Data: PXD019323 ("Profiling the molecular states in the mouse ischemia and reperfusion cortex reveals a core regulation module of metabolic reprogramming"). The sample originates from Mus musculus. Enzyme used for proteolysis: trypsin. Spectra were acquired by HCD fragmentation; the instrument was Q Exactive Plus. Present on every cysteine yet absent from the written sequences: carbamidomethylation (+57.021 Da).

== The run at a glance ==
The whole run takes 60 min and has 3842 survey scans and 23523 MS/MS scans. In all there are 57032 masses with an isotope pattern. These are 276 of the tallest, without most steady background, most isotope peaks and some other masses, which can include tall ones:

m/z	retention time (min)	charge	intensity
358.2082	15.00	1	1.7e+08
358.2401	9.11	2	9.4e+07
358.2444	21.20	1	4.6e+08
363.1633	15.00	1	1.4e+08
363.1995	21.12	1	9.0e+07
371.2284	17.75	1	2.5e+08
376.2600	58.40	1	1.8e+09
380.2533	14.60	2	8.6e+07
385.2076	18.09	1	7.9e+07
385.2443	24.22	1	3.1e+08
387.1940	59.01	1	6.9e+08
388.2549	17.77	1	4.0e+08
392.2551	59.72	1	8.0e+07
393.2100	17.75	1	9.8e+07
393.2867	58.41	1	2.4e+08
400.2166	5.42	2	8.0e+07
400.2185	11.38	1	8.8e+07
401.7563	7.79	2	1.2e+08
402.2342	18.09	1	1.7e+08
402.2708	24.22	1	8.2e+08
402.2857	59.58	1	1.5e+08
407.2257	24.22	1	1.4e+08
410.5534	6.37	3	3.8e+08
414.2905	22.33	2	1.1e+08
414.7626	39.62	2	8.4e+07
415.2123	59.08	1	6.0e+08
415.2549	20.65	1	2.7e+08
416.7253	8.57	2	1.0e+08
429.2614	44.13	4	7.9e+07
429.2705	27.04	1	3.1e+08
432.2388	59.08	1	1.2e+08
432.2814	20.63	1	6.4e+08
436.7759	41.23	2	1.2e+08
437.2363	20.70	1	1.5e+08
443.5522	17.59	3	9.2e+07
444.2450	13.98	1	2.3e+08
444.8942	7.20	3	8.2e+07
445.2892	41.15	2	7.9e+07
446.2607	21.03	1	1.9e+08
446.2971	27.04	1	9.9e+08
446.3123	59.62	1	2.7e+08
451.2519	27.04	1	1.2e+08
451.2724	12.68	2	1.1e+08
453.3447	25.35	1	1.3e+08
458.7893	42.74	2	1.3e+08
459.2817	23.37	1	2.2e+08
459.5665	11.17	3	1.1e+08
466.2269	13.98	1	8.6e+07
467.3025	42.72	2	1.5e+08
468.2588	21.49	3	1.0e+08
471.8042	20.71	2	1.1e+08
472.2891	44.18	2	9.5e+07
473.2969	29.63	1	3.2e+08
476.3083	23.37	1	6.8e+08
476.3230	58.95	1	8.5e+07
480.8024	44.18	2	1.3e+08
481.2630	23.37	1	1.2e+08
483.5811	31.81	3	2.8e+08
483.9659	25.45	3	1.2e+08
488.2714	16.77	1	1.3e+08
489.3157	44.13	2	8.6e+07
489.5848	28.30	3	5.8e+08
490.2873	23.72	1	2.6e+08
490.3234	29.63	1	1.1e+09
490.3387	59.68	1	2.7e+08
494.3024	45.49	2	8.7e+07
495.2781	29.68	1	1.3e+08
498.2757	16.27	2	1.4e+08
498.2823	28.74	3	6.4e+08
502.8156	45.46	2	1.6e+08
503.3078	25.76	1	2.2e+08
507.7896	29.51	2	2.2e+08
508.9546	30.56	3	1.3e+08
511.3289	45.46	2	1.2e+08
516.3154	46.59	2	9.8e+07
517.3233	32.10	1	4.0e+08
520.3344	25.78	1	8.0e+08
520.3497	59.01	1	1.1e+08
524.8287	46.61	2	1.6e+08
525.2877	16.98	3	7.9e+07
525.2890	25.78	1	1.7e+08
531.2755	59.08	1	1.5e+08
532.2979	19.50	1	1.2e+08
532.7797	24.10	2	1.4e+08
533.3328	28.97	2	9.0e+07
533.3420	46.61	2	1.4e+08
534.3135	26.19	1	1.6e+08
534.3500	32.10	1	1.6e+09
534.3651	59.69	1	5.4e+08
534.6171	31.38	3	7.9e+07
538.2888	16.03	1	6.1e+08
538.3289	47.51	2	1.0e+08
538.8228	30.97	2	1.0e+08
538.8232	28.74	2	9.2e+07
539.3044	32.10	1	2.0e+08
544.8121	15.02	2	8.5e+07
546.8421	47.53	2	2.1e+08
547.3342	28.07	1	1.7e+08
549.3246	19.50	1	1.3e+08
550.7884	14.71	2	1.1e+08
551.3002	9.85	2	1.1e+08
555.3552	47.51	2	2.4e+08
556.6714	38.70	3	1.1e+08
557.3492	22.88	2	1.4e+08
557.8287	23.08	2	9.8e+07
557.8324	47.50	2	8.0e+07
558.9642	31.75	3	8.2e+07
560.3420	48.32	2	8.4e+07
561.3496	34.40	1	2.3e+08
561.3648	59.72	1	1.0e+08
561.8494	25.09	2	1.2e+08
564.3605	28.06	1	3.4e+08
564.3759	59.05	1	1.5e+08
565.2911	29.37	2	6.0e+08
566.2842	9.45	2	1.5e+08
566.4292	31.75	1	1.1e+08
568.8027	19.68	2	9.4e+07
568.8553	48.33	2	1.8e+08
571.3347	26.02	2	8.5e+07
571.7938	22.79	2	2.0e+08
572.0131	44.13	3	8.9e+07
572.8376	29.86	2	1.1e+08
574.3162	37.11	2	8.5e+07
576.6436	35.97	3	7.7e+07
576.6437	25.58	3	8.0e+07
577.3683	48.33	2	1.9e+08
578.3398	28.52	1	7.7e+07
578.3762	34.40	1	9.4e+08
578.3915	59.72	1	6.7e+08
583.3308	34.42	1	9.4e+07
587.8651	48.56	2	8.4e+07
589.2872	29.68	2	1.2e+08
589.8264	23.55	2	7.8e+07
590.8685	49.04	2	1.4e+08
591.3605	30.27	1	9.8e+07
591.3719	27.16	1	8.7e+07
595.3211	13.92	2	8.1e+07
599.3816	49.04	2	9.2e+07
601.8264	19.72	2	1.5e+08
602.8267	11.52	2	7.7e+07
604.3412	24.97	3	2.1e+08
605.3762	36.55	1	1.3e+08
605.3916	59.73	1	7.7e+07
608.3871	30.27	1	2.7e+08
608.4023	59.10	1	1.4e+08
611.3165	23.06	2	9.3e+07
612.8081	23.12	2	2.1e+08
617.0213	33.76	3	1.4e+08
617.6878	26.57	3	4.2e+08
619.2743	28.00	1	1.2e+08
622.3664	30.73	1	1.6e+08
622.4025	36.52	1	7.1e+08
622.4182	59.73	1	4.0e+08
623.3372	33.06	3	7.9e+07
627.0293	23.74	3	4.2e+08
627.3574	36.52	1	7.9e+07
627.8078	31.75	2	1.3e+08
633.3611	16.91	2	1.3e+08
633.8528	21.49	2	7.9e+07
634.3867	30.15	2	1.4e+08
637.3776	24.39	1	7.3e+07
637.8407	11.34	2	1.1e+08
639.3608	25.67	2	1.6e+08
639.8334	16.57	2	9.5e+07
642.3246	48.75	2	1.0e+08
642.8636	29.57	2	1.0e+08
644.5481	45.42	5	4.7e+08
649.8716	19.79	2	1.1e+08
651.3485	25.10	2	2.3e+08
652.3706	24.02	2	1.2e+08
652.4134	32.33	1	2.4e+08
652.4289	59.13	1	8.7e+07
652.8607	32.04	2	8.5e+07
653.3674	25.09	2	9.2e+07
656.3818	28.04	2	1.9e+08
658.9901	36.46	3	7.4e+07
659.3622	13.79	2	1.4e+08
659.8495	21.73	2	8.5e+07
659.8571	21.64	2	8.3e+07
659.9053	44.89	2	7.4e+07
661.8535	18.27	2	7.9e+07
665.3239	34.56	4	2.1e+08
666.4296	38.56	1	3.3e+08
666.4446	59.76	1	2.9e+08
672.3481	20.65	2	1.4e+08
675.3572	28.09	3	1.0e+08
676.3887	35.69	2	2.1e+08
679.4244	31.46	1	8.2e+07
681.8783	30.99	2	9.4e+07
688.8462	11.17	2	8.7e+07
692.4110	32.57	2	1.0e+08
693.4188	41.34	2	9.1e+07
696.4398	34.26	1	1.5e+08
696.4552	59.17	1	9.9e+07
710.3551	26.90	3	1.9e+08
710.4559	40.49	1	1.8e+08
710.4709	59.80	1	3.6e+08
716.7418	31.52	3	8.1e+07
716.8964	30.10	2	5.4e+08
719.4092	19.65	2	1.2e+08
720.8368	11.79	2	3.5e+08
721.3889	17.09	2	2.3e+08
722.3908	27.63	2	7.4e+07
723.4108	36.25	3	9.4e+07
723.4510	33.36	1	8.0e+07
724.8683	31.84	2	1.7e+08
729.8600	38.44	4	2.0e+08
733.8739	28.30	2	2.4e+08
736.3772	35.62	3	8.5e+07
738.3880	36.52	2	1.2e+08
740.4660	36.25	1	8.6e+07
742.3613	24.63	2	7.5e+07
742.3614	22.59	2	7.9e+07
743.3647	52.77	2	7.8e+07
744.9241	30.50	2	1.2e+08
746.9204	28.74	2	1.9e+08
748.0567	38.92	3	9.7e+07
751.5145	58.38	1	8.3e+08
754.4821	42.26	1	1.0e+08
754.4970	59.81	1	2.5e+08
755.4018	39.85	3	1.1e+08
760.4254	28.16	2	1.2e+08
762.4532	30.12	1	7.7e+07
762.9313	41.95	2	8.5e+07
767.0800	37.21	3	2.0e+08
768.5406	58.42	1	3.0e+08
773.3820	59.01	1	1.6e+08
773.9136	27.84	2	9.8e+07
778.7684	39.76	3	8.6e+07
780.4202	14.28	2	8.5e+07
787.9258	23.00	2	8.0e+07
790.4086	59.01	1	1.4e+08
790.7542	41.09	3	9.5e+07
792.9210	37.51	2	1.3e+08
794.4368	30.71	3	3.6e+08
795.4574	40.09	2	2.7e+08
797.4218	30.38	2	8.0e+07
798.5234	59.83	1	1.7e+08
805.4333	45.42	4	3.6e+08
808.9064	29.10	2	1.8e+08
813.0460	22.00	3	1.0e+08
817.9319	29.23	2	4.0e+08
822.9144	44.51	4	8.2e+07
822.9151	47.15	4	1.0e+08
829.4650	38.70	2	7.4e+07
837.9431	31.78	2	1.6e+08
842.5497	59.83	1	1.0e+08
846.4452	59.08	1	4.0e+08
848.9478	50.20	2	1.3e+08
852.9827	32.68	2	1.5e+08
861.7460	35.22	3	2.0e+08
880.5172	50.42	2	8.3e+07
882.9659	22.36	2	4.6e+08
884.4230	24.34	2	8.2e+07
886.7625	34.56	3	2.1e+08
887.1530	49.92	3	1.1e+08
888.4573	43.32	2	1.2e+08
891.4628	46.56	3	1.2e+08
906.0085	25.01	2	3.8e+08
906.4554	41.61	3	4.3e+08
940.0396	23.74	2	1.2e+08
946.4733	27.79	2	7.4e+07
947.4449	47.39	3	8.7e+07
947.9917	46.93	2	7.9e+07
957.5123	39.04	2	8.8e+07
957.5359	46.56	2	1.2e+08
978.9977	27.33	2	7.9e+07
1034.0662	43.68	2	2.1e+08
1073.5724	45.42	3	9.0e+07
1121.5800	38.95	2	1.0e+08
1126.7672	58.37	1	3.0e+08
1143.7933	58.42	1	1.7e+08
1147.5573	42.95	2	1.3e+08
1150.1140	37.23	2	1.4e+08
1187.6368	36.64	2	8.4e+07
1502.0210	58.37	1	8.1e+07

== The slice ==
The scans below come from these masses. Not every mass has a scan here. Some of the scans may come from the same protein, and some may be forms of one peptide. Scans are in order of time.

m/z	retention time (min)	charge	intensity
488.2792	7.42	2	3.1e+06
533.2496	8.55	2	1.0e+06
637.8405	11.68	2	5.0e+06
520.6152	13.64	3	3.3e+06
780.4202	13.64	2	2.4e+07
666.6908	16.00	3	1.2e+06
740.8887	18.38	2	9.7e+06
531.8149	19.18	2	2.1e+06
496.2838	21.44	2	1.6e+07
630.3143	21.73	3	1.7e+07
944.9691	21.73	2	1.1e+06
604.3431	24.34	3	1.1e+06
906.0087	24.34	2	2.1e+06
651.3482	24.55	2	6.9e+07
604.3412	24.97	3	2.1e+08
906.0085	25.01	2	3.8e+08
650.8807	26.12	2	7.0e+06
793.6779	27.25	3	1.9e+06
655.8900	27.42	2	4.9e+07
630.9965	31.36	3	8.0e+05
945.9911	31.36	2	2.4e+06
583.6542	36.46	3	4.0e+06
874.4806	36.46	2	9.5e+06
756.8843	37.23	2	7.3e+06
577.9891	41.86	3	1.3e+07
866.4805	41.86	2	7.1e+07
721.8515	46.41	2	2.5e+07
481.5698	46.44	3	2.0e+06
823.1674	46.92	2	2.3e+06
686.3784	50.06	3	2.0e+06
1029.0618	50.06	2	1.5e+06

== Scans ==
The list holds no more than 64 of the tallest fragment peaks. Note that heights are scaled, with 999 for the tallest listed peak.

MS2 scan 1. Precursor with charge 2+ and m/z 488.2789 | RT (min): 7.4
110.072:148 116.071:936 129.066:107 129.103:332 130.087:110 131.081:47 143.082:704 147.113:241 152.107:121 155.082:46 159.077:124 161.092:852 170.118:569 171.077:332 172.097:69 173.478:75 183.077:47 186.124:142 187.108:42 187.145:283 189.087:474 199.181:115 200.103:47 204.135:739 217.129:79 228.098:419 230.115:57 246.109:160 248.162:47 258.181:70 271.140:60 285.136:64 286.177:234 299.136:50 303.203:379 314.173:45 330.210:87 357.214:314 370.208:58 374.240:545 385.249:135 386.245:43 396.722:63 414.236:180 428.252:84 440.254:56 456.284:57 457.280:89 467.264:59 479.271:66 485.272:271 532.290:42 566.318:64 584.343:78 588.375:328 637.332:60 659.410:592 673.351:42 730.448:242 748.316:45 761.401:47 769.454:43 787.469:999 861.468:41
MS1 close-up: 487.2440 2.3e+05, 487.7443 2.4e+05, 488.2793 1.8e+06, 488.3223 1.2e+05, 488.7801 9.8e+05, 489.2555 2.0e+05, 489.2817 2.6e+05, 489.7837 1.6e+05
Match: STGAAK[hydroxyisobutyryl]AVGK
Probability correct: 0.90
Peaks accounted for:
int. GA 129.066
y1-H2O 129.103
y1-NH3 130.087
int. TG-CO 131.081
int. AA 143.082
y1 147.113
int. TG 159.077
a2 161.092
b2-H2O 171.077
y2-H2O 186.124
y2-NH3 187.108
b2 189.087
int. GAA 200.103
y2 204.135
b3-H2O 228.098
int. TGA 230.115
b3 246.109
y3-NH3 286.177
b4-H2O 299.136
y3 303.203
y6^2 330.210
y4-NH3 357.214
y4 374.240
int. GAAK[hydroxyisobutyryl] 414.236
int. AAK[hydroxyisobutyryl]A 428.252
int. AK[hydroxyisobutyryl]AV 456.284
precursor-H2O^2 479.271
y5 588.375
y6 659.410
b7 673.351
y7 730.448
y8 787.469

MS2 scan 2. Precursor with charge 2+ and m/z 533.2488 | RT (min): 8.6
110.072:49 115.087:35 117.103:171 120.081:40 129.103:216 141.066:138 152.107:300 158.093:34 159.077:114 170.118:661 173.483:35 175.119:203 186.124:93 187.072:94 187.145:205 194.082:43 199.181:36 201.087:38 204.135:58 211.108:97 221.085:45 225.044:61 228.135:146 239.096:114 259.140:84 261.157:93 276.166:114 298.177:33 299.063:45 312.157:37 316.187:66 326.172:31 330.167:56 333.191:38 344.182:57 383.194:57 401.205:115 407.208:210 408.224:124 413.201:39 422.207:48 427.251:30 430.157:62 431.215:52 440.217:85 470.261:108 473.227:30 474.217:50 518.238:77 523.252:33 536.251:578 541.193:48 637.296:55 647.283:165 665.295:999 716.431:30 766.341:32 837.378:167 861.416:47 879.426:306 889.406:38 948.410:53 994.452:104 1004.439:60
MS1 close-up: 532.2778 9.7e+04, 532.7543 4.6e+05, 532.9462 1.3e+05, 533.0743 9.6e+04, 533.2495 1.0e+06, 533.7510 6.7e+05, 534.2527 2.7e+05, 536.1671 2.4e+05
Match: ADK[hydroxyisobutyryl]EEMTR
Probability correct: 0.90
Peaks accounted for:
y1-NH3 158.093
a2 159.077
y1 175.119
b2 187.072
y2-NH3 259.140
y2 276.166
int. K[hydroxyisobutyryl]E-CO 316.187
int. K[hydroxyisobutyryl]E-H2O 326.172
int. DK[hydroxyisobutyryl] 330.167
int. K[hydroxyisobutyryl]E 344.182
b3-H2O 383.194
b3 401.205
y3 407.208
y6-H2O^2 431.215
y6^2 440.217
int. K[hydroxyisobutyryl]EE 473.227
y4-H2O 518.238
y4 536.251
y5-H2O 647.283
y5 665.295
y6-H2O 861.416
y6 879.426
y7 994.452

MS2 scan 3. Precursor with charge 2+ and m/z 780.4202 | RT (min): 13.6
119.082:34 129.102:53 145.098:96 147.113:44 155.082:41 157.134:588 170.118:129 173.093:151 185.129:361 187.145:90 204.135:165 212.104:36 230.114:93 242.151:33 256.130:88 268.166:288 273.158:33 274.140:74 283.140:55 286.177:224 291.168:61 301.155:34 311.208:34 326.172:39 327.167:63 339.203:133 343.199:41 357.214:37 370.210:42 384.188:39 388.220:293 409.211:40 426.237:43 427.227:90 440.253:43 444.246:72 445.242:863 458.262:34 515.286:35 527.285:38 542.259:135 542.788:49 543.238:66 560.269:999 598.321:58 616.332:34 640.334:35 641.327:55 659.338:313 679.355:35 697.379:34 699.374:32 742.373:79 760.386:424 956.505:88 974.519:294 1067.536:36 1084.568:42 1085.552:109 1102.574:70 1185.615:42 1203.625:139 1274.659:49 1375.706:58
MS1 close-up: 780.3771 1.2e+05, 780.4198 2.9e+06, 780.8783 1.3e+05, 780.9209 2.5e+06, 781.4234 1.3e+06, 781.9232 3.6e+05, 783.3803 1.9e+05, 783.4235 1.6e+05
Match: AITATQK[hydroxyisobutyryl]TVDGPSGK
Probability correct: 0.90
Peaks accounted for:
y1-H2O 129.102
int. TA-CO 145.098
y1 147.113
int. GP 155.082
a2 157.134
int. TA 173.093
b2 185.129
y2 204.135
int. TQ-H2O 212.104
int. TQ 230.114
b3-H2O 268.166
y3-H2O 273.158
y3-NH3 274.140
b3 286.177
y3 291.168
b4-H2O 339.203
int. QK[hydroxyisobutyryl] 343.199
b4 357.214
y4-H2O 370.210
y4 388.220
int. TQK[hydroxyisobutyryl]-H2O 426.237
y5-H2O 427.227
b5-H2O 440.253
int. TQK[hydroxyisobutyryl] 444.246
y5 445.242
b5 458.262
int. ATQK[hydroxyisobutyryl] 515.286
y6-H2O 542.259
y10-H2O^2 542.788
y6-NH3 543.238
y6 560.269
y7-H2O 641.327
y7 659.338
y13-H2O^2 679.355
y8-H2O 742.373
y8 760.386
y9-H2O 956.505
y9 974.519
y10-H2O 1084.568
y10-NH3 1085.552
y10 1102.574
y11-H2O 1185.615
y11 1203.625
y12 1274.659
y13 1375.706

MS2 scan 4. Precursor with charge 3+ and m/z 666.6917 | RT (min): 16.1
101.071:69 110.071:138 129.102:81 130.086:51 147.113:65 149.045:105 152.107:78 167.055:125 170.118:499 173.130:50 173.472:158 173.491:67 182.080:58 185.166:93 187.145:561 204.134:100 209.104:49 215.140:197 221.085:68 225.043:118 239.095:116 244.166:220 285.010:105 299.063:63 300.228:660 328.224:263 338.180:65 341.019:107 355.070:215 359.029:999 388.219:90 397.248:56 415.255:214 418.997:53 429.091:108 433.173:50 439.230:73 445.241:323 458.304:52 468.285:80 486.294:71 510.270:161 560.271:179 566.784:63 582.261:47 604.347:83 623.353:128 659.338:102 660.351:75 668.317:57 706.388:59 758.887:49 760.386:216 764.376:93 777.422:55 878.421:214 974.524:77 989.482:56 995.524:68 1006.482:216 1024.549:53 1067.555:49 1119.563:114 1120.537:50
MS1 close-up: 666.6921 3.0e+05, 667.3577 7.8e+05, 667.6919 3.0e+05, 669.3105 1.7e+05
Against scan 3, this peptide measures about 438.23 Da heavier. Shared peaks include that scan's y1, y2, y4, y5, y6, y7, y8 and y9. Moved by the same mass: that scan's b2 to 623.353 (b6 here).
Match: TTVHAITATQK[hydroxyisobutyryl]TVDGPSGK
Probability correct: 0.90
Peaks accounted for:
immonium Q 101.071
immonium H 110.071
y1-H2O 129.102
y1-NH3 130.086
y1 147.113
y2 204.134
y4 388.219
int. K[hydroxyisobutyryl]TV-H2O 397.248
int. K[hydroxyisobutyryl]TV 415.255
b4 439.230
y5 445.241
b5 510.270
y6 560.271
b6 623.353
y7 659.338
b7-H2O 706.388
y8 760.386
b14^2 777.422
y9 974.524
b10 1024.549

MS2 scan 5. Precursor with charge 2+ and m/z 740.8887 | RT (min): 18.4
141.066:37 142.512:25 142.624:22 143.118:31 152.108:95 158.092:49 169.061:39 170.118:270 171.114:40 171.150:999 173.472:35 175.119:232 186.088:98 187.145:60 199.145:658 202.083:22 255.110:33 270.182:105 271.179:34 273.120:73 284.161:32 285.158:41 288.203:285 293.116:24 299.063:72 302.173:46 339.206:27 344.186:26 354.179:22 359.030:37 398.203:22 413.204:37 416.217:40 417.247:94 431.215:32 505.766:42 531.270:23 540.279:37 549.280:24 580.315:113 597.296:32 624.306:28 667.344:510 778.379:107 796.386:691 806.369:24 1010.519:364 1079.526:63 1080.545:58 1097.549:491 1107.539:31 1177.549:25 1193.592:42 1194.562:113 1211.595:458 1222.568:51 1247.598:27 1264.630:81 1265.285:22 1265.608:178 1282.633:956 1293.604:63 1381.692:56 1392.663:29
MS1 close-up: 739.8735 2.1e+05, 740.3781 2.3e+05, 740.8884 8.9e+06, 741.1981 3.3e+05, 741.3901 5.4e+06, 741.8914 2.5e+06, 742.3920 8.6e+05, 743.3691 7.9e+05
Match: VVANSK[hydroxyisobutyryl]ESYELR
Probability correct: 0.90
Peaks accounted for:
int. VA-CO 143.118
y1-NH3 158.092
int. VA 171.114
a2 171.150
y1 175.119
int. AN 186.088
b2 199.145
int. NS 202.083
int. ANS-H2O 255.110
b3 270.182
y2-NH3 271.179
int. ANS 273.120
int. SK[hydroxyisobutyryl]-H2O 284.161
int. VAN 285.158
y2 288.203
int. YE 293.116
int. SK[hydroxyisobutyryl] 302.173
int. K[hydroxyisobutyryl]E 344.186
int. NSK[hydroxyisobutyryl]-H2O 398.203
int. SK[hydroxyisobutyryl]E-H2O 413.204
int. NSK[hydroxyisobutyryl] 416.217
y3 417.247
int. SK[hydroxyisobutyryl]E 431.215
y7^2 505.766
y8-H2O^2 540.279
y8^2 549.280
y4 580.315
b10^2 597.296
y5 667.344
y6-H2O 778.379
y6 796.386
y7 1010.519
y8 1097.549
y9-NH3 1194.562
y9 1211.595
y10-H2O 1264.630
y10-NH3 1265.608
y10 1282.633
y11 1381.692

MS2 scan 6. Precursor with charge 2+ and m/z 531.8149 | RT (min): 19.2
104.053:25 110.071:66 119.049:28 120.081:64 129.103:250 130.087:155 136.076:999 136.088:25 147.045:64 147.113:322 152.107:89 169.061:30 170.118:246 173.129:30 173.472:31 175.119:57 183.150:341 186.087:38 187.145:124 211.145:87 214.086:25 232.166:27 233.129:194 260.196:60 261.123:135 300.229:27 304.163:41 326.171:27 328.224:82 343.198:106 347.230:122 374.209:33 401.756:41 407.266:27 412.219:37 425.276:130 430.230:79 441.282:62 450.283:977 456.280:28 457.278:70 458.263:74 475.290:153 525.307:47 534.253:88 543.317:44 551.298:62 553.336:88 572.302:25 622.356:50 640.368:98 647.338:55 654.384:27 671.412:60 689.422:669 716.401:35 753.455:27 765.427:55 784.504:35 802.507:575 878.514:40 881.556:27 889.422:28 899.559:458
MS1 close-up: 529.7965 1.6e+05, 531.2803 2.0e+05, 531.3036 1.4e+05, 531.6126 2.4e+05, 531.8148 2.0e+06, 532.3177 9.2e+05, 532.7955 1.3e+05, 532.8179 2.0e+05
Match: YPIK[hydroxyisobutyryl]QSLK
Probability correct: 0.90
Peaks accounted for:
y1-H2O 129.103
y1-NH3 130.087
immonium Y 136.076
y1 147.113
int. PI-CO 183.150
int. PI 211.145
a2 233.129
y2 260.196
b2 261.123
int. IK[hydroxyisobutyryl]-CO 300.229
int. IK[hydroxyisobutyryl] 328.224
int. K[hydroxyisobutyryl]Q 343.198
y3 347.230
b3 374.209
y6^2 401.756
int. K[hydroxyisobutyryl]QS-H2O 412.219
int. PIK[hydroxyisobutyryl] 425.276
int. K[hydroxyisobutyryl]QS 430.230
y7-H2O^2 441.282
y7^2 450.283
int. IK[hydroxyisobutyryl]Q 456.280
y4-H2O 457.278
y4-NH3 458.263
y4 475.290
int. IK[hydroxyisobutyryl]QS 543.317
int. PIK[hydroxyisobutyryl]Q 553.336
int. PIK[hydroxyisobutyryl]QS 640.368
y5-H2O 671.412
y5 689.422
b5 716.401
int. PIK[hydroxyisobutyryl]QSL 753.455
y6 802.507
y7-H2O 881.556
y7 899.559

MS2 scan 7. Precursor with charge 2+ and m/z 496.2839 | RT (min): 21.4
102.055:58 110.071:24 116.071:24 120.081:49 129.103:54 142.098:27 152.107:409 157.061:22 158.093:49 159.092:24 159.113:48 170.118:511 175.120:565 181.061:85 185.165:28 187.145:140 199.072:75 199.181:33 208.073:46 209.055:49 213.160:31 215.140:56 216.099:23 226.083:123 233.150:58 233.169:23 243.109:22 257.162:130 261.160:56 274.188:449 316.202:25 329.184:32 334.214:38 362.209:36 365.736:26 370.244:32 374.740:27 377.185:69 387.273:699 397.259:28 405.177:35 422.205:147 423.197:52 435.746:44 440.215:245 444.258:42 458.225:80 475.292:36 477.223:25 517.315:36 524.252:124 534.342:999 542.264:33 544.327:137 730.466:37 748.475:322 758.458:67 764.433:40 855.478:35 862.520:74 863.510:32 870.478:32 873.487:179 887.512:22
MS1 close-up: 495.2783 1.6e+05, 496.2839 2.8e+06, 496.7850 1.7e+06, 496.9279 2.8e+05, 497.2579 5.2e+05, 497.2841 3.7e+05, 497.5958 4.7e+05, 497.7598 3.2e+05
Match: ENK[hydroxyisobutyryl]FIVR
Probability correct: 0.90
Peaks accounted for:
a1 102.055
immonium F 120.081
y1-NH3 158.093
y1 175.120
int. IV-CO 185.165
int. IV 213.160
a2 216.099
b2-H2O 226.083
y2-NH3 257.162
int. FI 261.160
y2 274.188
int. NK[hydroxyisobutyryl] 329.184
int. K[hydroxyisobutyryl]F-CO 334.214
int. K[hydroxyisobutyryl]F 362.209
y3-NH3 370.244
y5^2 374.740
y3 387.273
b3-H2O 440.215
b3 458.225
int. K[hydroxyisobutyryl]FI 475.292
y4-NH3 517.315
y4 534.342
y5 748.475
y6 862.520

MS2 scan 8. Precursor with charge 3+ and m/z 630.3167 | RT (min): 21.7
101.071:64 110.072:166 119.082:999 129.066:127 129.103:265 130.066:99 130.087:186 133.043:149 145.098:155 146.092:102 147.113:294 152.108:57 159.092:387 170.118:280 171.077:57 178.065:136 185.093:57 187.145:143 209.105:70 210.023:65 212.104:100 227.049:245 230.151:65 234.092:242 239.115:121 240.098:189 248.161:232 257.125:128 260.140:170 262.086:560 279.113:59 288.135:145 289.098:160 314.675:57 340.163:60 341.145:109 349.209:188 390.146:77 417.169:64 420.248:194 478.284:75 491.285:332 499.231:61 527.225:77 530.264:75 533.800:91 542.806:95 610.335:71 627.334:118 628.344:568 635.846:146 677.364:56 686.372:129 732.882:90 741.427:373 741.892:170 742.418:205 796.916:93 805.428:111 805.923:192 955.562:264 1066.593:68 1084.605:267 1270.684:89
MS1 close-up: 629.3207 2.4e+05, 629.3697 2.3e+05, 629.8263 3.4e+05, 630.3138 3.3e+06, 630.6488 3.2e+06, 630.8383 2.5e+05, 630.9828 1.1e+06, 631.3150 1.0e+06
Match: TCQQTWEK[hydroxyisobutyryl]LHAATTK
Probability correct: 0.90
Peaks accounted for:
immonium Q 101.071
immonium H 110.072
y1-H2O 129.103
y1-NH3 130.087
immonium C(cam) 133.043
y1 147.113
immonium W 159.092
int. HA 209.105
y2-H2O 230.151
a2 234.092
y2 248.161
int. QQ 257.125
int. TW-CO 260.140
b2 262.086
int. TW 288.135
int. CQ 289.098
y6^2 314.675
y3 349.209
b3 390.146
y4 420.248
y8^2 478.284
y5 491.285
int. WEK[hydroxyisobutyryl] 530.264
y9-H2O^2 533.800
y9^2 542.806
y6-H2O 610.335
y10-NH3^2 627.334
y6 628.344
y10^2 635.846
y11-H2O^2 677.364
y11^2 686.372
y7 741.427
y12-NH3^2 741.892
y13-H2O^2 805.428
y13-NH3^2 805.923
y8 955.562
y9-H2O 1066.593
y9 1084.605
y10 1270.684

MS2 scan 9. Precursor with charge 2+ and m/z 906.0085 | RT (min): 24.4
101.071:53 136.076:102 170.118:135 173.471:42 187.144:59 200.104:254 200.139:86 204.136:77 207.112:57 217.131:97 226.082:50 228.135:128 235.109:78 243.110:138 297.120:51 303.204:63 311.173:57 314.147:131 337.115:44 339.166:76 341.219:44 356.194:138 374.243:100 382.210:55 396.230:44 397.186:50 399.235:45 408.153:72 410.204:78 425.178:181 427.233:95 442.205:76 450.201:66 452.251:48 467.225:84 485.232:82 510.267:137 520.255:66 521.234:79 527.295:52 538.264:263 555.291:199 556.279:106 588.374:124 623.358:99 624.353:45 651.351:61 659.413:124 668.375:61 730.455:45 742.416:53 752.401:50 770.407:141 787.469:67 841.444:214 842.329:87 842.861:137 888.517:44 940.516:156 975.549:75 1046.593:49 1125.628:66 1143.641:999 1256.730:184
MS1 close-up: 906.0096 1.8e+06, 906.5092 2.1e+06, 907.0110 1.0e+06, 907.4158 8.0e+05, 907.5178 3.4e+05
Compared with scan 1, this peptide measures about 835.46 Da heavier. The peaks in common include scan 1's y2, y3, y4, y5, y6, y7 and y8.
Match: GAAQNIIPASTGAAK[hydroxyisobutyryl]AVGK
Probability correct: 0.90
Peaks accounted for:
a2 101.071
b3 200.104
int. NI-CO 200.139
y2 204.136
int. NI 228.135
int. QN 243.110
y3 303.204
int. AQN 314.147
int. NII 341.219
int. QNI 356.194
y4 374.243
b5-NH3 425.178
int. AQNI 427.233
b5 442.205
a6 527.295
b6-NH3 538.264
b6 555.291
y5 588.374
b7-NH3 651.351
y6 659.413
b7 668.375
y7 730.455
y8 787.469
y9 888.517
y10 975.549
y11 1046.593
y12-H2O 1125.628
y12 1143.641
y13 1256.730

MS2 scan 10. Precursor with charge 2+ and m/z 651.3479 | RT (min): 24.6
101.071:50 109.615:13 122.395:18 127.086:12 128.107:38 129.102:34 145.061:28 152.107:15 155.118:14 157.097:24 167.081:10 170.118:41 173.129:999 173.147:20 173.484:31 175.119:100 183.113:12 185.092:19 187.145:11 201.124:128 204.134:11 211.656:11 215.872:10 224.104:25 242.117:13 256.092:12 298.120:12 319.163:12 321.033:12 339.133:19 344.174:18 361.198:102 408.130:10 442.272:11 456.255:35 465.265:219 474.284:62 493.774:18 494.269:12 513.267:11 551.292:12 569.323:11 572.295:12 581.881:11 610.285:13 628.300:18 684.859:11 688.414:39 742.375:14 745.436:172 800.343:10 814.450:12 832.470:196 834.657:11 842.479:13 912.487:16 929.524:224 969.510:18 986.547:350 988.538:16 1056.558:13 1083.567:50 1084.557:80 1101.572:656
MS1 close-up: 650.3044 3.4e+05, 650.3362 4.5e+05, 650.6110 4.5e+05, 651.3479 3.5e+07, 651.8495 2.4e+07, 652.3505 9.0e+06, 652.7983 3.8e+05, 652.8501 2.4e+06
Match: TVDGPSGK[hydroxyisobutyryl]LWR
Probability correct: 0.90
Peaks accounted for:
int. SG 145.061
int. PS-CO 157.097
int. PS-H2O 167.081
a2 173.129
y1 175.119
b2-H2O 183.113
int. PS 185.092
b2 201.124
y2-NH3 344.174
y2 361.198
y7-H2O^2 456.255
y7^2 465.265
y3 474.284
y8^2 493.774
y9^2 551.292
y4 688.414
y5 745.436
y6 832.470
y7 929.524
y8-NH3 969.510
y8 986.547
y9-H2O 1083.567
y9 1101.572

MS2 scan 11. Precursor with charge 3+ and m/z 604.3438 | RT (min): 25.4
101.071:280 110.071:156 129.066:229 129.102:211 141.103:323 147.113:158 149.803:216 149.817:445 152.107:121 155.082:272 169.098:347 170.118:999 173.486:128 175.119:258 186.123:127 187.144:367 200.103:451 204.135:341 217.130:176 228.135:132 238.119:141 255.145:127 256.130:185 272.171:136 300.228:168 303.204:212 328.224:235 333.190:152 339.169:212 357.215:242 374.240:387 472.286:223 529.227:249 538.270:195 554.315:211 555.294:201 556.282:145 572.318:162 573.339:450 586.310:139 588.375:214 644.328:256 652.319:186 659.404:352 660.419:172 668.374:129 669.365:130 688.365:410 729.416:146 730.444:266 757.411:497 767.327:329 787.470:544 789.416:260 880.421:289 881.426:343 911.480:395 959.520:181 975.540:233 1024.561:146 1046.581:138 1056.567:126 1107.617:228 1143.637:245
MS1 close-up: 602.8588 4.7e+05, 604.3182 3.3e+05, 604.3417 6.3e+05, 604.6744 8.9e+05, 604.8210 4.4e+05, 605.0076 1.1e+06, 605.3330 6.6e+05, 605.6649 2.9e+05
Same neutral mass as scan 9, at another charge. Recurring here: scan 9's y4, y5, y6, y7, y8, y10, y11 and y12.
Match: GAAQNIIPASTGAAK[hydroxyisobutyryl]AVGK
Probability correct: 0.90
Peaks accounted for:
a2 101.071
b2 129.066
y1-H2O 129.102
y1 147.113
y3^2 152.107
y2-H2O 186.123
b3 200.103
y2 204.135
int. AVG 228.135
int. PAS-H2O 238.119
int. PAS 256.130
y3 303.204
y4-NH3 357.215
y4 374.240
b6-NH3 538.270
b6 555.294
y12^2 572.318
y5 588.375
y6 659.404
b7 668.374
y7 730.444
y8 787.470
y10 975.540
b11 1024.561
y11 1046.581
y12 1143.637

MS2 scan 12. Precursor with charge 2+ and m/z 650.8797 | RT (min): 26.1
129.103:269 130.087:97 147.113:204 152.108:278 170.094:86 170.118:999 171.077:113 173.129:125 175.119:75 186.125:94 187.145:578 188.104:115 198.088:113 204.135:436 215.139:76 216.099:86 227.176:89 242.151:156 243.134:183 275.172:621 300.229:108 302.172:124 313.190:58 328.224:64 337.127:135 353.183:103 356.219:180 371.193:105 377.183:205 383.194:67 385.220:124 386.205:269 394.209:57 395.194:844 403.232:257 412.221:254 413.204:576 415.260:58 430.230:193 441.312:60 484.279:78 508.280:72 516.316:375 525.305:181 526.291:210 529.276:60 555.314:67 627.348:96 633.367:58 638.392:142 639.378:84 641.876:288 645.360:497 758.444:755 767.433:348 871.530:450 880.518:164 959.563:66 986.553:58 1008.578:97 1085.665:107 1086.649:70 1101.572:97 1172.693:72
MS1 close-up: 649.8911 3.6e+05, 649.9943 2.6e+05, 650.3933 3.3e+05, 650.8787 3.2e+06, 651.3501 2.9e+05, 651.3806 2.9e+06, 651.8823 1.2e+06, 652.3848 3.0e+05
Match: QSK[hydroxyisobutyryl]LLELQAGK
Probability correct: 0.90
Peaks accounted for:
y1-H2O 129.103
y1-NH3 130.087
y1 147.113
y2-H2O 186.125
a2 188.104
b2-H2O 198.088
y2 204.135
int. LE-CO 215.139
b2 216.099
int. LL 227.176
int. LQ 242.151
int. LE 243.134
y3 275.172
int. K[hydroxyisobutyryl]L-CO 300.229
int. SK[hydroxyisobutyryl] 302.172
int. LQA 313.190
int. K[hydroxyisobutyryl]L 328.224
int. ELQ-H2O 353.183
int. LLE 356.219
int. ELQ 371.193
y4-H2O 385.220
y4-NH3 386.205
y4 403.232
b3-H2O 412.221
b3-NH3 413.204
int. SK[hydroxyisobutyryl]L 415.260
b3 430.230
int. K[hydroxyisobutyryl]LL 441.312
int. LELQ 484.279
y5 516.316
b4-H2O 525.305
b4-NH3 526.291
y6-H2O 627.348
b5-H2O 638.392
b5-NH3 639.378
precursor-H2O^2 641.876
y6 645.360
y7 758.444
b6-H2O 767.433
y8 871.530
b7-H2O 880.518
b8-H2O 1008.578
y9 1085.665
y10 1172.693

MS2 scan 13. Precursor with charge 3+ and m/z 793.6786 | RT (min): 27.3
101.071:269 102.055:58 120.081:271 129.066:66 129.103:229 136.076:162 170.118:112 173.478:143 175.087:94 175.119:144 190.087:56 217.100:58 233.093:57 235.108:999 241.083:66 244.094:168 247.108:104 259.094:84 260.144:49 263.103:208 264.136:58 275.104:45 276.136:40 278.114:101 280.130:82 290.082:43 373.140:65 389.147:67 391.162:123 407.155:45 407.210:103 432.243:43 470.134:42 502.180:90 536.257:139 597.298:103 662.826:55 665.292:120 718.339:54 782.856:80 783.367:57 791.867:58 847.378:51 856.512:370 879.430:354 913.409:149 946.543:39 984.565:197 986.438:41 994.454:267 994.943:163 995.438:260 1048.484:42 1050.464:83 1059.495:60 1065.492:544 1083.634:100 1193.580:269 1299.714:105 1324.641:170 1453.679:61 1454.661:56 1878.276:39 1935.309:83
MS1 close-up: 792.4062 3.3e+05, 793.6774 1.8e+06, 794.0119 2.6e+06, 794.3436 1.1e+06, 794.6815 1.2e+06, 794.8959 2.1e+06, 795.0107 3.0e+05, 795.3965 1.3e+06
Against scan 2, the neutral mass is about 1313.53 Da heavier. Recurring here: that scan's y1, y3, y4, y5, y6 and y7.
Match: DFQYNEEEMKADK[hydroxyisobutyryl]EEMTR
Probability correct: 0.90
Peaks accounted for:
immonium Q 101.071
immonium E 102.055
immonium F 120.081
immonium Y 136.076
y1 175.119
a2 235.108
int. EE-H2O 241.083
int. NE 244.094
int. EE 259.094
int. MK 260.144
b2 263.103
int. FQ 276.136
int. YN 278.114
int. NEE 373.140
b3 391.162
y3 407.210
int. NEEE 502.180
y4 536.257
y9^2 597.298
y10^2 662.826
y5 665.292
y11-H2O^2 718.339
y12-H2O^2 782.856
y12^2 791.867
y13-H2O^2 847.378
y6 879.430
y14^2 913.409
y15-NH3^2 986.438
y7 994.454
y15^2 994.943
y15^2+i 995.438
y8-NH3 1048.484
y16-NH3^2 1050.464
y8 1065.492
y9 1193.580
y10 1324.641
y11 1453.679

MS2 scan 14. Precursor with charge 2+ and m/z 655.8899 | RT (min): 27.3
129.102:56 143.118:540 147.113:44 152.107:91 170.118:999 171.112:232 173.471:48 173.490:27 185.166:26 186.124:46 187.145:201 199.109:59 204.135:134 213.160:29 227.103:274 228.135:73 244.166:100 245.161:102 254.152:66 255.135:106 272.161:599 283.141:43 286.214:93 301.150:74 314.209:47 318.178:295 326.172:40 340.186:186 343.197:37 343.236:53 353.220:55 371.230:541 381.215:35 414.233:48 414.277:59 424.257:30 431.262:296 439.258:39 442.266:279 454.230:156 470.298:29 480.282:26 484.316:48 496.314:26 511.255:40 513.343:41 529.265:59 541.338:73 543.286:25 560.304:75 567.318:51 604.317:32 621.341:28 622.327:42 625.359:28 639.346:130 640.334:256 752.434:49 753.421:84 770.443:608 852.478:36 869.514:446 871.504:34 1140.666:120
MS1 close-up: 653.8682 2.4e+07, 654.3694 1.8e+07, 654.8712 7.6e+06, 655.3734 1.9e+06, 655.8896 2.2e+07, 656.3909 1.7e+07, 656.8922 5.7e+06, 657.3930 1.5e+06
Match: AVGK[hydroxyisobutyryl]VIPELNGK
Probability correct: 0.90
Peaks accounted for:
y1-H2O 129.102
a2 143.118
y1 147.113
b2 171.112
int. VI-CO 185.166
y2-H2O 186.124
int. PE-CO 199.109
y2 204.135
int. VI 213.160
int. PE 227.103
b3 228.135
int. GK[hydroxyisobutyryl]-CO 244.166
int. GK[hydroxyisobutyryl] 272.161
int. K[hydroxyisobutyryl]V-CO 286.214
y3-NH3 301.150
int. K[hydroxyisobutyryl]V 314.209
y3 318.178
int. IPE 340.186
int. VGK[hydroxyisobutyryl] 371.230
y4-NH3 414.233
b4-H2O 424.257
y4 431.262
int. VIPE 439.258
b4 442.266
int. PELN 454.230
int. VGK[hydroxyisobutyryl]V 470.298
int. GK[hydroxyisobutyryl]VI 484.316
int. PELNG 511.255
a5 513.343
b5 541.338
y5 560.304
y6-H2O 639.346
y6-NH3 640.334
y7-H2O 752.434
y7-NH3 753.421
y7 770.443
y8-NH3 852.478
y8 869.514
y10 1140.666

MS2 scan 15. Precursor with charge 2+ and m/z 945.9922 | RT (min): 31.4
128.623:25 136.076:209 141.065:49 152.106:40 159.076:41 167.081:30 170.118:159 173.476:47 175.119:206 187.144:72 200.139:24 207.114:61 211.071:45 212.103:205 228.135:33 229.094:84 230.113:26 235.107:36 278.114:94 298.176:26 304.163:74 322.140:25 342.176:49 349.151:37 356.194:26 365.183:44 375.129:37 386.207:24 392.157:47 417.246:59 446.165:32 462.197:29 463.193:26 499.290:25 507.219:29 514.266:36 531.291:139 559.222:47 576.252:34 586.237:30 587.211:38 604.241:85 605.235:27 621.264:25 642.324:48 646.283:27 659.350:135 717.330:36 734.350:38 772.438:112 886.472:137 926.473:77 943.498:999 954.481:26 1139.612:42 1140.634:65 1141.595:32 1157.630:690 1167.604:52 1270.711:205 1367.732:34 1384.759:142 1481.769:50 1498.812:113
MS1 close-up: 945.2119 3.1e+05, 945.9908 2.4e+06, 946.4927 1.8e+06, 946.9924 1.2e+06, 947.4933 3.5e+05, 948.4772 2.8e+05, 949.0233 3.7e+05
Match: ASAYNNLK[hydroxyisobutyryl]GNLQNLER
Probability correct: 0.90
Peaks accounted for:
immonium Y 136.076
b2-H2O 141.065
b2 159.076
y1 175.119
int. NL-CO 200.139
int. AY-CO 207.114
b3-H2O 212.103
int. NL 228.135
int. NN 229.094
b3 230.113
int. AY 235.107
int. YN 278.114
y2 304.163
int. SAY 322.140
int. NNL 342.176
int. AYN 349.151
int. NLQ 356.194
int. K[hydroxyisobutyryl]GN 386.207
int. YNN 392.157
y3 417.246
int. AYNN 463.193
int. NLK[hydroxyisobutyryl]G 499.290
b5 507.219
y4-NH3 514.266
y4 531.291
b6-NH3 604.241
b6 621.264
y5-NH3 642.324
y5 659.350
b7-NH3 717.330
b7 734.350
y6 772.438
y7 886.472
y8-NH3 926.473
y8 943.498
y9-H2O 1139.612
y9 1157.630
y10 1270.711
y11-NH3 1367.732
y11 1384.759
y12-NH3 1481.769
y12 1498.812

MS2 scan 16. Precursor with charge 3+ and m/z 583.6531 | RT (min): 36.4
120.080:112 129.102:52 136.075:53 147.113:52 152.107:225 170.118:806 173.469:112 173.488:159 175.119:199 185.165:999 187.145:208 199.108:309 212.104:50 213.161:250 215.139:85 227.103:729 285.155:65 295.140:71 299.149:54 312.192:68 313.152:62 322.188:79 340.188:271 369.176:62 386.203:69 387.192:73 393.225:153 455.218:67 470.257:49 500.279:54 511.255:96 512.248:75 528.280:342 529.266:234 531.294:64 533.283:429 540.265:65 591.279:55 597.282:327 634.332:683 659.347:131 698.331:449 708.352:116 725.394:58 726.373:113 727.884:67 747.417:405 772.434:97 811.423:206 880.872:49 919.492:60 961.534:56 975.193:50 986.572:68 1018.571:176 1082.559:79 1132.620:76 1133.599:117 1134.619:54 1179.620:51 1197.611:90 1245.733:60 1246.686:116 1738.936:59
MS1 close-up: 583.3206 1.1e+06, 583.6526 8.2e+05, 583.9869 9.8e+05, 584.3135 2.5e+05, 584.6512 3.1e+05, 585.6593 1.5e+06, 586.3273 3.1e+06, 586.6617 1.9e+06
Match: VIPELNGK[hydroxyisobutyryl]LTGM[Oxidation]AFR with an M+1 precursor
Probability correct: 0.70
Other contenders: VIPELN[Deamidated]GK[hydroxyisobutyryl]LTGM[Oxidation]AFR 0.20
A deamidated peptide is hard to tell from a heavier isotope of the unmodified one.
Peaks accounted for, taking the likeliest candidate:
immonium F 120.080
y1 175.119
a2 185.165
b2 213.161
int. LNG 285.155
y5^2 299.149
y2 322.188
int. IPE 340.188
int. NGK[hydroxyisobutyryl] 386.203
y3 393.225
int. PELNG 511.255
y9-NH3^2 533.283
y4 540.265
y5 597.282
y6-CH4SO 634.332
y6 698.331
y7-CH4SO 747.417
y7 811.423
y9-CH4SO 1018.571
y9 1082.559
y10-CH4SO 1132.620

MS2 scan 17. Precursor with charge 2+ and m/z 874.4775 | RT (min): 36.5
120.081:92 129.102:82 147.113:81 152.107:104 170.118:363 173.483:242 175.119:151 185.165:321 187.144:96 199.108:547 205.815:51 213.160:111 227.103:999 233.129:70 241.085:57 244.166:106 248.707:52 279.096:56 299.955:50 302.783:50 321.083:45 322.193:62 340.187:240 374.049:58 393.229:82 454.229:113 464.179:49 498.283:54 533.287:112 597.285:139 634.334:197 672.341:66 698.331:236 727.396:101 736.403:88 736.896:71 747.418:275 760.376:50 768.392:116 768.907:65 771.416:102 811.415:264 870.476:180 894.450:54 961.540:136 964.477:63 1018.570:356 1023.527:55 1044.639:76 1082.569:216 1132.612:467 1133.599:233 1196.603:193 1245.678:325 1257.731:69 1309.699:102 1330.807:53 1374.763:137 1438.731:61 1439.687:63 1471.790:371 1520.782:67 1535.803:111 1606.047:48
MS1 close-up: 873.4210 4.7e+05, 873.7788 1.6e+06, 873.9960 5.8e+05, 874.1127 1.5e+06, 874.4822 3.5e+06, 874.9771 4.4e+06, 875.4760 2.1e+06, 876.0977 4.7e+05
Match: VIPELNGK[hydroxyisobutyryl]LTGM[Oxidation]AFR
Probability correct: 0.90
Peaks accounted for:
immonium F 120.081
y1 175.119
a2 185.165
b2 213.160
y2 322.193
int. IPE 340.187
y3 393.229
int. PELN 454.229
y5-CH4SO 533.287
y5 597.285
y6-CH4SO 634.334
y6 698.331
y13-CH4SO^2 736.403
y7-CH4SO 747.418
y13^2 768.392
y7 811.415
y9-CH4SO 1018.570
y9 1082.569
y10-CH4SO 1132.612
y10 1196.603
y11 1309.699
y12 1438.731
y13-CH4SO 1471.790
y13 1535.803

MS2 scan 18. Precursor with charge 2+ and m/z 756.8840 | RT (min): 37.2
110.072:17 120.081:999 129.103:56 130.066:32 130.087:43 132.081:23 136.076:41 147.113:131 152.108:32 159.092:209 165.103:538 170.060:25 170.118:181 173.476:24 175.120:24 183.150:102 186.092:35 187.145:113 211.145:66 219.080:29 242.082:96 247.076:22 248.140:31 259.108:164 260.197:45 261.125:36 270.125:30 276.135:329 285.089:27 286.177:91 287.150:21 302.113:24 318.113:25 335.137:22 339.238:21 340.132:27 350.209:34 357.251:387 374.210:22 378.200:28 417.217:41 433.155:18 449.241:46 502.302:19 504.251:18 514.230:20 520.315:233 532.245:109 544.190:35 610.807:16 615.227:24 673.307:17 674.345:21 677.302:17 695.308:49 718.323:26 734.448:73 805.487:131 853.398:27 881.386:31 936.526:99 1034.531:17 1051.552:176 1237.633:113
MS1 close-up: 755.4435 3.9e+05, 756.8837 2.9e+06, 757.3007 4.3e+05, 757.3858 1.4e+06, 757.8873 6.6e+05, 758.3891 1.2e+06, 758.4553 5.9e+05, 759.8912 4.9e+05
Match: FQWDMAK[hydroxyisobutyryl]YPIK
Probability correct: 0.90
Peaks accounted for:
immonium F 120.081
y1-H2O 129.103
y1-NH3 130.087
immonium Y 136.076
y1 147.113
immonium W 159.092
int. PI-CO 183.150
int. PI 211.145
int. DM-CO 219.080
int. DM 247.076
a2 248.140
b2-NH3 259.108
y2 260.197
int. YP 261.125
b2 276.135
int. AK[hydroxyisobutyryl] 286.177
int. WD 302.113
int. DMA 318.113
y3-H2O 339.238
y3 357.251
int. YPI 374.210
int. MAK[hydroxyisobutyryl] 417.217
int. WDM 433.155
int. AK[hydroxyisobutyryl]Y 449.241
y4-H2O 502.302
y4 520.315
int. DMAK[hydroxyisobutyryl] 532.245
y9-NH3^2 610.807
y10-H2O^2 674.345
y5 734.448
y6 805.487
y7 936.526
y8-NH3 1034.531
y8 1051.552
y9 1237.633

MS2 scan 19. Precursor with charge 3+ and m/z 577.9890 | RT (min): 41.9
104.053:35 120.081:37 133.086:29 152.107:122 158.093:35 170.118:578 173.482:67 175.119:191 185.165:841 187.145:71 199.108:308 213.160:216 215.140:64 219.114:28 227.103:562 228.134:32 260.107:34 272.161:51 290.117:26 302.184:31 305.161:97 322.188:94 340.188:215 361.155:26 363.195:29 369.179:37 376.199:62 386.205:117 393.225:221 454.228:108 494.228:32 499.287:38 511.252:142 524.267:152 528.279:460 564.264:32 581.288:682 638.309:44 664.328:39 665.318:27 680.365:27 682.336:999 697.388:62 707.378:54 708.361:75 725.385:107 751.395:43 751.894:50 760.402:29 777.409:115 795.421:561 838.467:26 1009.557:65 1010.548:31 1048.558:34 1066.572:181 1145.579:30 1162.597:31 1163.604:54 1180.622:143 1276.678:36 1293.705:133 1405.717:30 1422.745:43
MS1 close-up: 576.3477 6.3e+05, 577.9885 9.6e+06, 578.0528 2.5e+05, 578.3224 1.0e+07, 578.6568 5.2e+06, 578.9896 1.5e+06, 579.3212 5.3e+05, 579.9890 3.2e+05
Relative to scan 17, the neutral mass is about 16.00 Da lighter. The peaks in common include that scan's b2, y1, y2 and y3. Moved by the same mass: scan 17's y5 to 581.288, y6 to 682.336, y7 to 795.421, y9 to 1066.572, y10 to 1180.622.
Match: VIPELNGK[hydroxyisobutyryl]LTGMAFR
Probability correct: 0.90
Peaks accounted for:
immonium M 104.053
immonium F 120.081
y1-NH3 158.093
y1 175.119
a2 185.165
int. LT-CO 187.145
int. PE-CO 199.108
b2 213.160
int. LT 215.140
int. AF 219.114
int. PE 227.103
int. LN 228.134
int. GMA 260.107
int. GK[hydroxyisobutyryl] 272.161
int. TGM 290.117
y2-NH3 305.161
y2 322.188
int. IPE 340.188
int. TGMA 361.155
y3-NH3 376.199
int. NGK[hydroxyisobutyryl] 386.205
y3 393.225
int. PELN 454.228
int. LNGK[hydroxyisobutyryl] 499.287
int. PELNG 511.252
y4 524.267
y5-NH3 564.264
y5 581.288
y6-H2O 664.328
y6 682.336
int. PELNGK[hydroxyisobutyryl] 725.385
y13-H2O^2 751.395
y13-NH3^2 751.894
y13^2 760.402
y7-H2O 777.409
y7 795.421
y8 1009.557
y9-H2O 1048.558
y9 1066.572
y10-H2O 1162.597
y10 1180.622
y11-NH3 1276.678
y11 1293.705
y12-NH3 1405.717
y12 1422.745

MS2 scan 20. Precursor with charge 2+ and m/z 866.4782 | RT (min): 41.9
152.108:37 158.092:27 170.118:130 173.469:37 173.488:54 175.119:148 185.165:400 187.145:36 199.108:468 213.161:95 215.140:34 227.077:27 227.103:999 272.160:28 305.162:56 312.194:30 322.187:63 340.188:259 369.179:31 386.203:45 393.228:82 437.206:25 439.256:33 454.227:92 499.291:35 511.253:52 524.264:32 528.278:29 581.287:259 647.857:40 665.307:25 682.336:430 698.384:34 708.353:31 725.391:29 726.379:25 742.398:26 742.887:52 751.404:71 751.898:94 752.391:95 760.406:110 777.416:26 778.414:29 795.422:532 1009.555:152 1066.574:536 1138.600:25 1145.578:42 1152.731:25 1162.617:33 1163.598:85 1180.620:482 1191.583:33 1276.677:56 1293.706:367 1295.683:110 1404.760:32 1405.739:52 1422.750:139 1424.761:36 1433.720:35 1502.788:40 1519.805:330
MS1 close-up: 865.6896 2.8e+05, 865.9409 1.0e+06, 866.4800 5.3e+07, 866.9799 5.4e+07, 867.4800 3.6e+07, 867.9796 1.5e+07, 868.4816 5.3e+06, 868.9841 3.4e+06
The same neutral mass as scan 19, at another charge and at about the same time. The peaks in common include scan 19's y6, y7, y8, y9, y10, y11, y12 and y13^2.
Match: VIPELNGK[hydroxyisobutyryl]LTGMAFR
Probability correct: 0.90
Peaks accounted for:
y1-NH3 158.092
y1 175.119
a2 185.165
int. LT-CO 187.145
int. PE-CO 199.108
b2 213.161
int. LT 215.140
int. PE 227.103
int. GK[hydroxyisobutyryl] 272.160
y2-NH3 305.162
y2 322.187
int. IPE 340.188
int. NGK[hydroxyisobutyryl] 386.203
y3 393.228
b4 439.256
int. LNGK[hydroxyisobutyryl] 499.291
int. PELNG 511.253
y4 524.264
y5 581.287
y6-NH3 665.307
y6 682.336
int. PELNGK[hydroxyisobutyryl] 725.391
y13-H2O^2 751.404
y13-NH3^2 751.898
y13^2 760.406
y7-H2O 777.416
y7 795.422
y8 1009.555
y9 1066.574
y10-H2O 1162.617
y10-NH3 1163.598
y10 1180.620
y11-NH3 1276.677
y11 1293.706
y12-NH3 1405.739
y12 1422.750
y13-NH3 1502.788
y13 1519.805

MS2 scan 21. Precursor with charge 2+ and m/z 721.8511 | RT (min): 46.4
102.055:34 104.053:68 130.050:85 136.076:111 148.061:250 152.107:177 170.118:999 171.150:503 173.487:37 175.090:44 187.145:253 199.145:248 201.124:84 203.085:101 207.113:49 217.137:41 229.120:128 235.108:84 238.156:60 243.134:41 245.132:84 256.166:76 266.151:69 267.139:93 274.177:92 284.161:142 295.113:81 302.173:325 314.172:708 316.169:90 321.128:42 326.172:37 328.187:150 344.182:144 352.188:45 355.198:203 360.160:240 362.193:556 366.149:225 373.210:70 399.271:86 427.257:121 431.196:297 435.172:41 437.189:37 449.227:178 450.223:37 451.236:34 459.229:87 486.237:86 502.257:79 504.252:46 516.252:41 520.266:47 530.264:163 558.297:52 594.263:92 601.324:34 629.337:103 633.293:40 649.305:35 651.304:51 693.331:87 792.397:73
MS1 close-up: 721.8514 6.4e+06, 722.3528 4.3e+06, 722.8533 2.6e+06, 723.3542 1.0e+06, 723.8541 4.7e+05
Match: VVDLMAYMASK[hydroxyisobutyryl]E
Probability correct: 0.90
Peaks accounted for:
immonium E 102.055
immonium M 104.053
y1-H2O 130.050
immonium Y 136.076
y1 148.061
a2 171.150
b2 199.145
b3 314.172
int. LMA 316.169
int. VDL 328.187
y2-H2O 344.182
int. ASK[hydroxyisobutyryl]-H2O 355.198
int. DLM 360.160
y2 362.193
int. MAY 366.149
int. ASK[hydroxyisobutyryl] 373.210
b4 427.257
int. DLMA 431.196
int. AYMA 437.189
y3 449.227
int. VDLM 459.229
y4-H2O 502.257
int. MASK[hydroxyisobutyryl] 504.252
y4 520.266
b5 558.297
b6 629.337
y5-H2O 633.293
y5 651.304
b7 792.397

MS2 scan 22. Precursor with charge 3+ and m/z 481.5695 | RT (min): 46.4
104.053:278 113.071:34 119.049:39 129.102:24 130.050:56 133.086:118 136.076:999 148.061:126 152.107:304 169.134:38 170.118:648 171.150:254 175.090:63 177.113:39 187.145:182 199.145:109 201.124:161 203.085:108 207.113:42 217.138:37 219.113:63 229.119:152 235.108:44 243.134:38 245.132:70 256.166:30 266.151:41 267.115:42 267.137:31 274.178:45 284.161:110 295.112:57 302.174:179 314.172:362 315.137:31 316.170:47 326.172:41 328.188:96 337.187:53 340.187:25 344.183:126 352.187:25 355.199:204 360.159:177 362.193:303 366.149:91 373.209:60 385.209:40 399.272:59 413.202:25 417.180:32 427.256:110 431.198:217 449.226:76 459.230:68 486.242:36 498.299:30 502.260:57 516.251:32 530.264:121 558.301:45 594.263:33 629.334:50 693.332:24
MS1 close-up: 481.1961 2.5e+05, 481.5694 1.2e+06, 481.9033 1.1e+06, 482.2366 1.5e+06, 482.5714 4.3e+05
The same neutral mass as scan 21, in a different charge state and at about the same time. The peaks in common include scan 21's b2, b3, b4, b5, b6, y1, y2 and y3.
Match: VVDLMAYMASK[hydroxyisobutyryl]E
Probability correct: 0.90
Peaks accounted for:
immonium M 104.053
y1-H2O 130.050
immonium Y 136.076
y1 148.061
a2 171.150
int. MA-CO 175.090
b2 199.145
int. DL-CO 201.124
int. MA 203.085
int. AY-CO 207.113
int. LM-CO 217.138
int. DL 229.119
int. AY 235.108
int. LM 245.132
int. YM-CO 267.115
int. SK[hydroxyisobutyryl]-CO 274.178
int. SK[hydroxyisobutyryl]-H2O 284.161
int. YM 295.112
int. SK[hydroxyisobutyryl] 302.174
b3 314.172
int. LMA 316.170
int. VDL 328.188
y2-H2O 344.183
int. ASK[hydroxyisobutyryl]-H2O 355.199
int. DLM 360.159
y2 362.193
int. MAY 366.149
int. ASK[hydroxyisobutyryl] 373.209
b4 427.256
int. DLMA 431.198
y3 449.226
int. VDLM 459.230
b5 558.301
b6 629.334

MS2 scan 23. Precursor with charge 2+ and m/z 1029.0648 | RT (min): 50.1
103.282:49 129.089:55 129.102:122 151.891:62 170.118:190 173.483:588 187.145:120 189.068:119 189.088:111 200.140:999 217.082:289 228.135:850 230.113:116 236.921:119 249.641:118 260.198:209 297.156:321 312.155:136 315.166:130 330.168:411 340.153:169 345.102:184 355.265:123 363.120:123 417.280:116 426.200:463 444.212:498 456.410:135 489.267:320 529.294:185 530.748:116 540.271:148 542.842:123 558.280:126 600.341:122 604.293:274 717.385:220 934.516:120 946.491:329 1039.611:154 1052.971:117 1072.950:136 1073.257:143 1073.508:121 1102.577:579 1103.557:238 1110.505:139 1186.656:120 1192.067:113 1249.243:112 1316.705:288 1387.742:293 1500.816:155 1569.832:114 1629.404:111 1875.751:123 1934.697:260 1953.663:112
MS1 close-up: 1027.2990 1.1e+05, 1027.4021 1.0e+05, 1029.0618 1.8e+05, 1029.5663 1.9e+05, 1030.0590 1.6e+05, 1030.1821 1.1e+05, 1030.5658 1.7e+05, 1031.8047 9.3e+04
Match: NISEIIAK[hydroxyisobutyryl]GVTQIDNDLK
Probability correct: 0.90
Peaks accounted for:
y1-H2O 129.102
int. SE-CO 189.088
a2 200.140
int. SE 217.082
b2 228.135
int. TQ 230.113
y2 260.198
b3-H2O 297.156
int. ISE-H2O 312.155
b3 315.166
int. ISE 330.168
int. DND 345.102
b4-H2O 426.200
b4 444.212
y4 489.267
b5-NH3 540.271
y5 604.293
y6 717.385
y8 946.491
y10 1102.577
y11 1316.705
y12 1387.742
y13 1500.816

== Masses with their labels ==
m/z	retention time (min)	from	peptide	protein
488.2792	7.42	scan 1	STGAAK[hydroxyisobutyryl]AVGK	Gapdh (or a close relative)
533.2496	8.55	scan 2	ADK[hydroxyisobutyryl]EEMTR	Atp6v1c1
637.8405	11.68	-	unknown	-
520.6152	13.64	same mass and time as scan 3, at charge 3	AITATQK[hydroxyisobutyryl]TVDGPSGK	Gapdh
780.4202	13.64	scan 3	AITATQK[hydroxyisobutyryl]TVDGPSGK	Gapdh
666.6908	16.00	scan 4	TTVHAITATQK[hydroxyisobutyryl]TVDGPSGK	Gapdh
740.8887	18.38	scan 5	VVANSK[hydroxyisobutyryl]ESYELR	Rpl22
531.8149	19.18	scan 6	YPIK[hydroxyisobutyryl]QSLK	Atp6v1c1
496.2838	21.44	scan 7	ENK[hydroxyisobutyryl]FIVR	Atp6v1c1 (or a close relative)
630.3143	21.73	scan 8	TCQQTWEK[hydroxyisobutyryl]LHAATTK	Atp6v1c1
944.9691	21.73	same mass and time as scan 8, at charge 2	TCQQTWEK[hydroxyisobutyryl]LHAATTK	Atp6v1c1
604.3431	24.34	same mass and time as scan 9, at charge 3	GAAQNIIPASTGAAK[hydroxyisobutyryl]AVGK	Gapdh
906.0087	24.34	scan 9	GAAQNIIPASTGAAK[hydroxyisobutyryl]AVGK	Gapdh
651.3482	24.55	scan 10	TVDGPSGK[hydroxyisobutyryl]LWR	Gapdh
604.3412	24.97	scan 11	GAAQNIIPASTGAAK[hydroxyisobutyryl]AVGK	Gapdh
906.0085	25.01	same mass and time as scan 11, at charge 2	GAAQNIIPASTGAAK[hydroxyisobutyryl]AVGK	Gapdh
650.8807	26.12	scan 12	QSK[hydroxyisobutyryl]LLELQAGK	Prkcsh
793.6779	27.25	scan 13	DFQYNEEEMKADK[hydroxyisobutyryl]EEMTR	Atp6v1c1
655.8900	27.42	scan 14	AVGK[hydroxyisobutyryl]VIPELNGK	Gapdh
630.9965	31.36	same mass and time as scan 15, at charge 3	ASAYNNLK[hydroxyisobutyryl]GNLQNLER	Atp6v1c1
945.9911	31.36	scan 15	ASAYNNLK[hydroxyisobutyryl]GNLQNLER	Atp6v1c1
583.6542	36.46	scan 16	VIPELNGK[hydroxyisobutyryl]LTGM[Oxidation]AFR with an M+1 precursor (uncertain)	Gapdh
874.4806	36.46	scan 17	VIPELNGK[hydroxyisobutyryl]LTGM[Oxidation]AFR	Gapdh
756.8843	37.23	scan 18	FQWDMAK[hydroxyisobutyryl]YPIK	Atp6v1c1
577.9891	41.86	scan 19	VIPELNGK[hydroxyisobutyryl]LTGMAFR	Gapdh
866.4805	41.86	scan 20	VIPELNGK[hydroxyisobutyryl]LTGMAFR	Gapdh
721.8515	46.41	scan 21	VVDLMAYMASK[hydroxyisobutyryl]E	Gapdh
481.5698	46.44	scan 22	VVDLMAYMASK[hydroxyisobutyryl]E	Gapdh
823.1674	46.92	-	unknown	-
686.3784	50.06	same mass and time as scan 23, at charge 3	NISEIIAK[hydroxyisobutyryl]GVTQIDNDLK	Atp6v1c1
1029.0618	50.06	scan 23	NISEIIAK[hydroxyisobutyryl]GVTQIDNDLK	Atp6v1c1

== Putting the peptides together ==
- Scans 1, 3, 4, 9, 10, 11, 14, 16, 17, 19, 20, 21 and 22: 8 peptides of Glyceraldehyde-3-phosphate dehydrogenase (Gapdh, P16858). These scans cover residues 174-195, 199-232 and 322-333 of its 333 residues. 1 of the peptides could also come from a close relative.
- Scans 2, 6, 7, 8, 13, 15, 18 and 23: 8 peptides of V-type proton ATPase subunit C 1 (Atp6v1c1, Q9Z1G3). These scans cover residues 14-28, 105-137, 140-155 and 243-267 of its 382 residues. 1 of the peptides could also come from a close relative.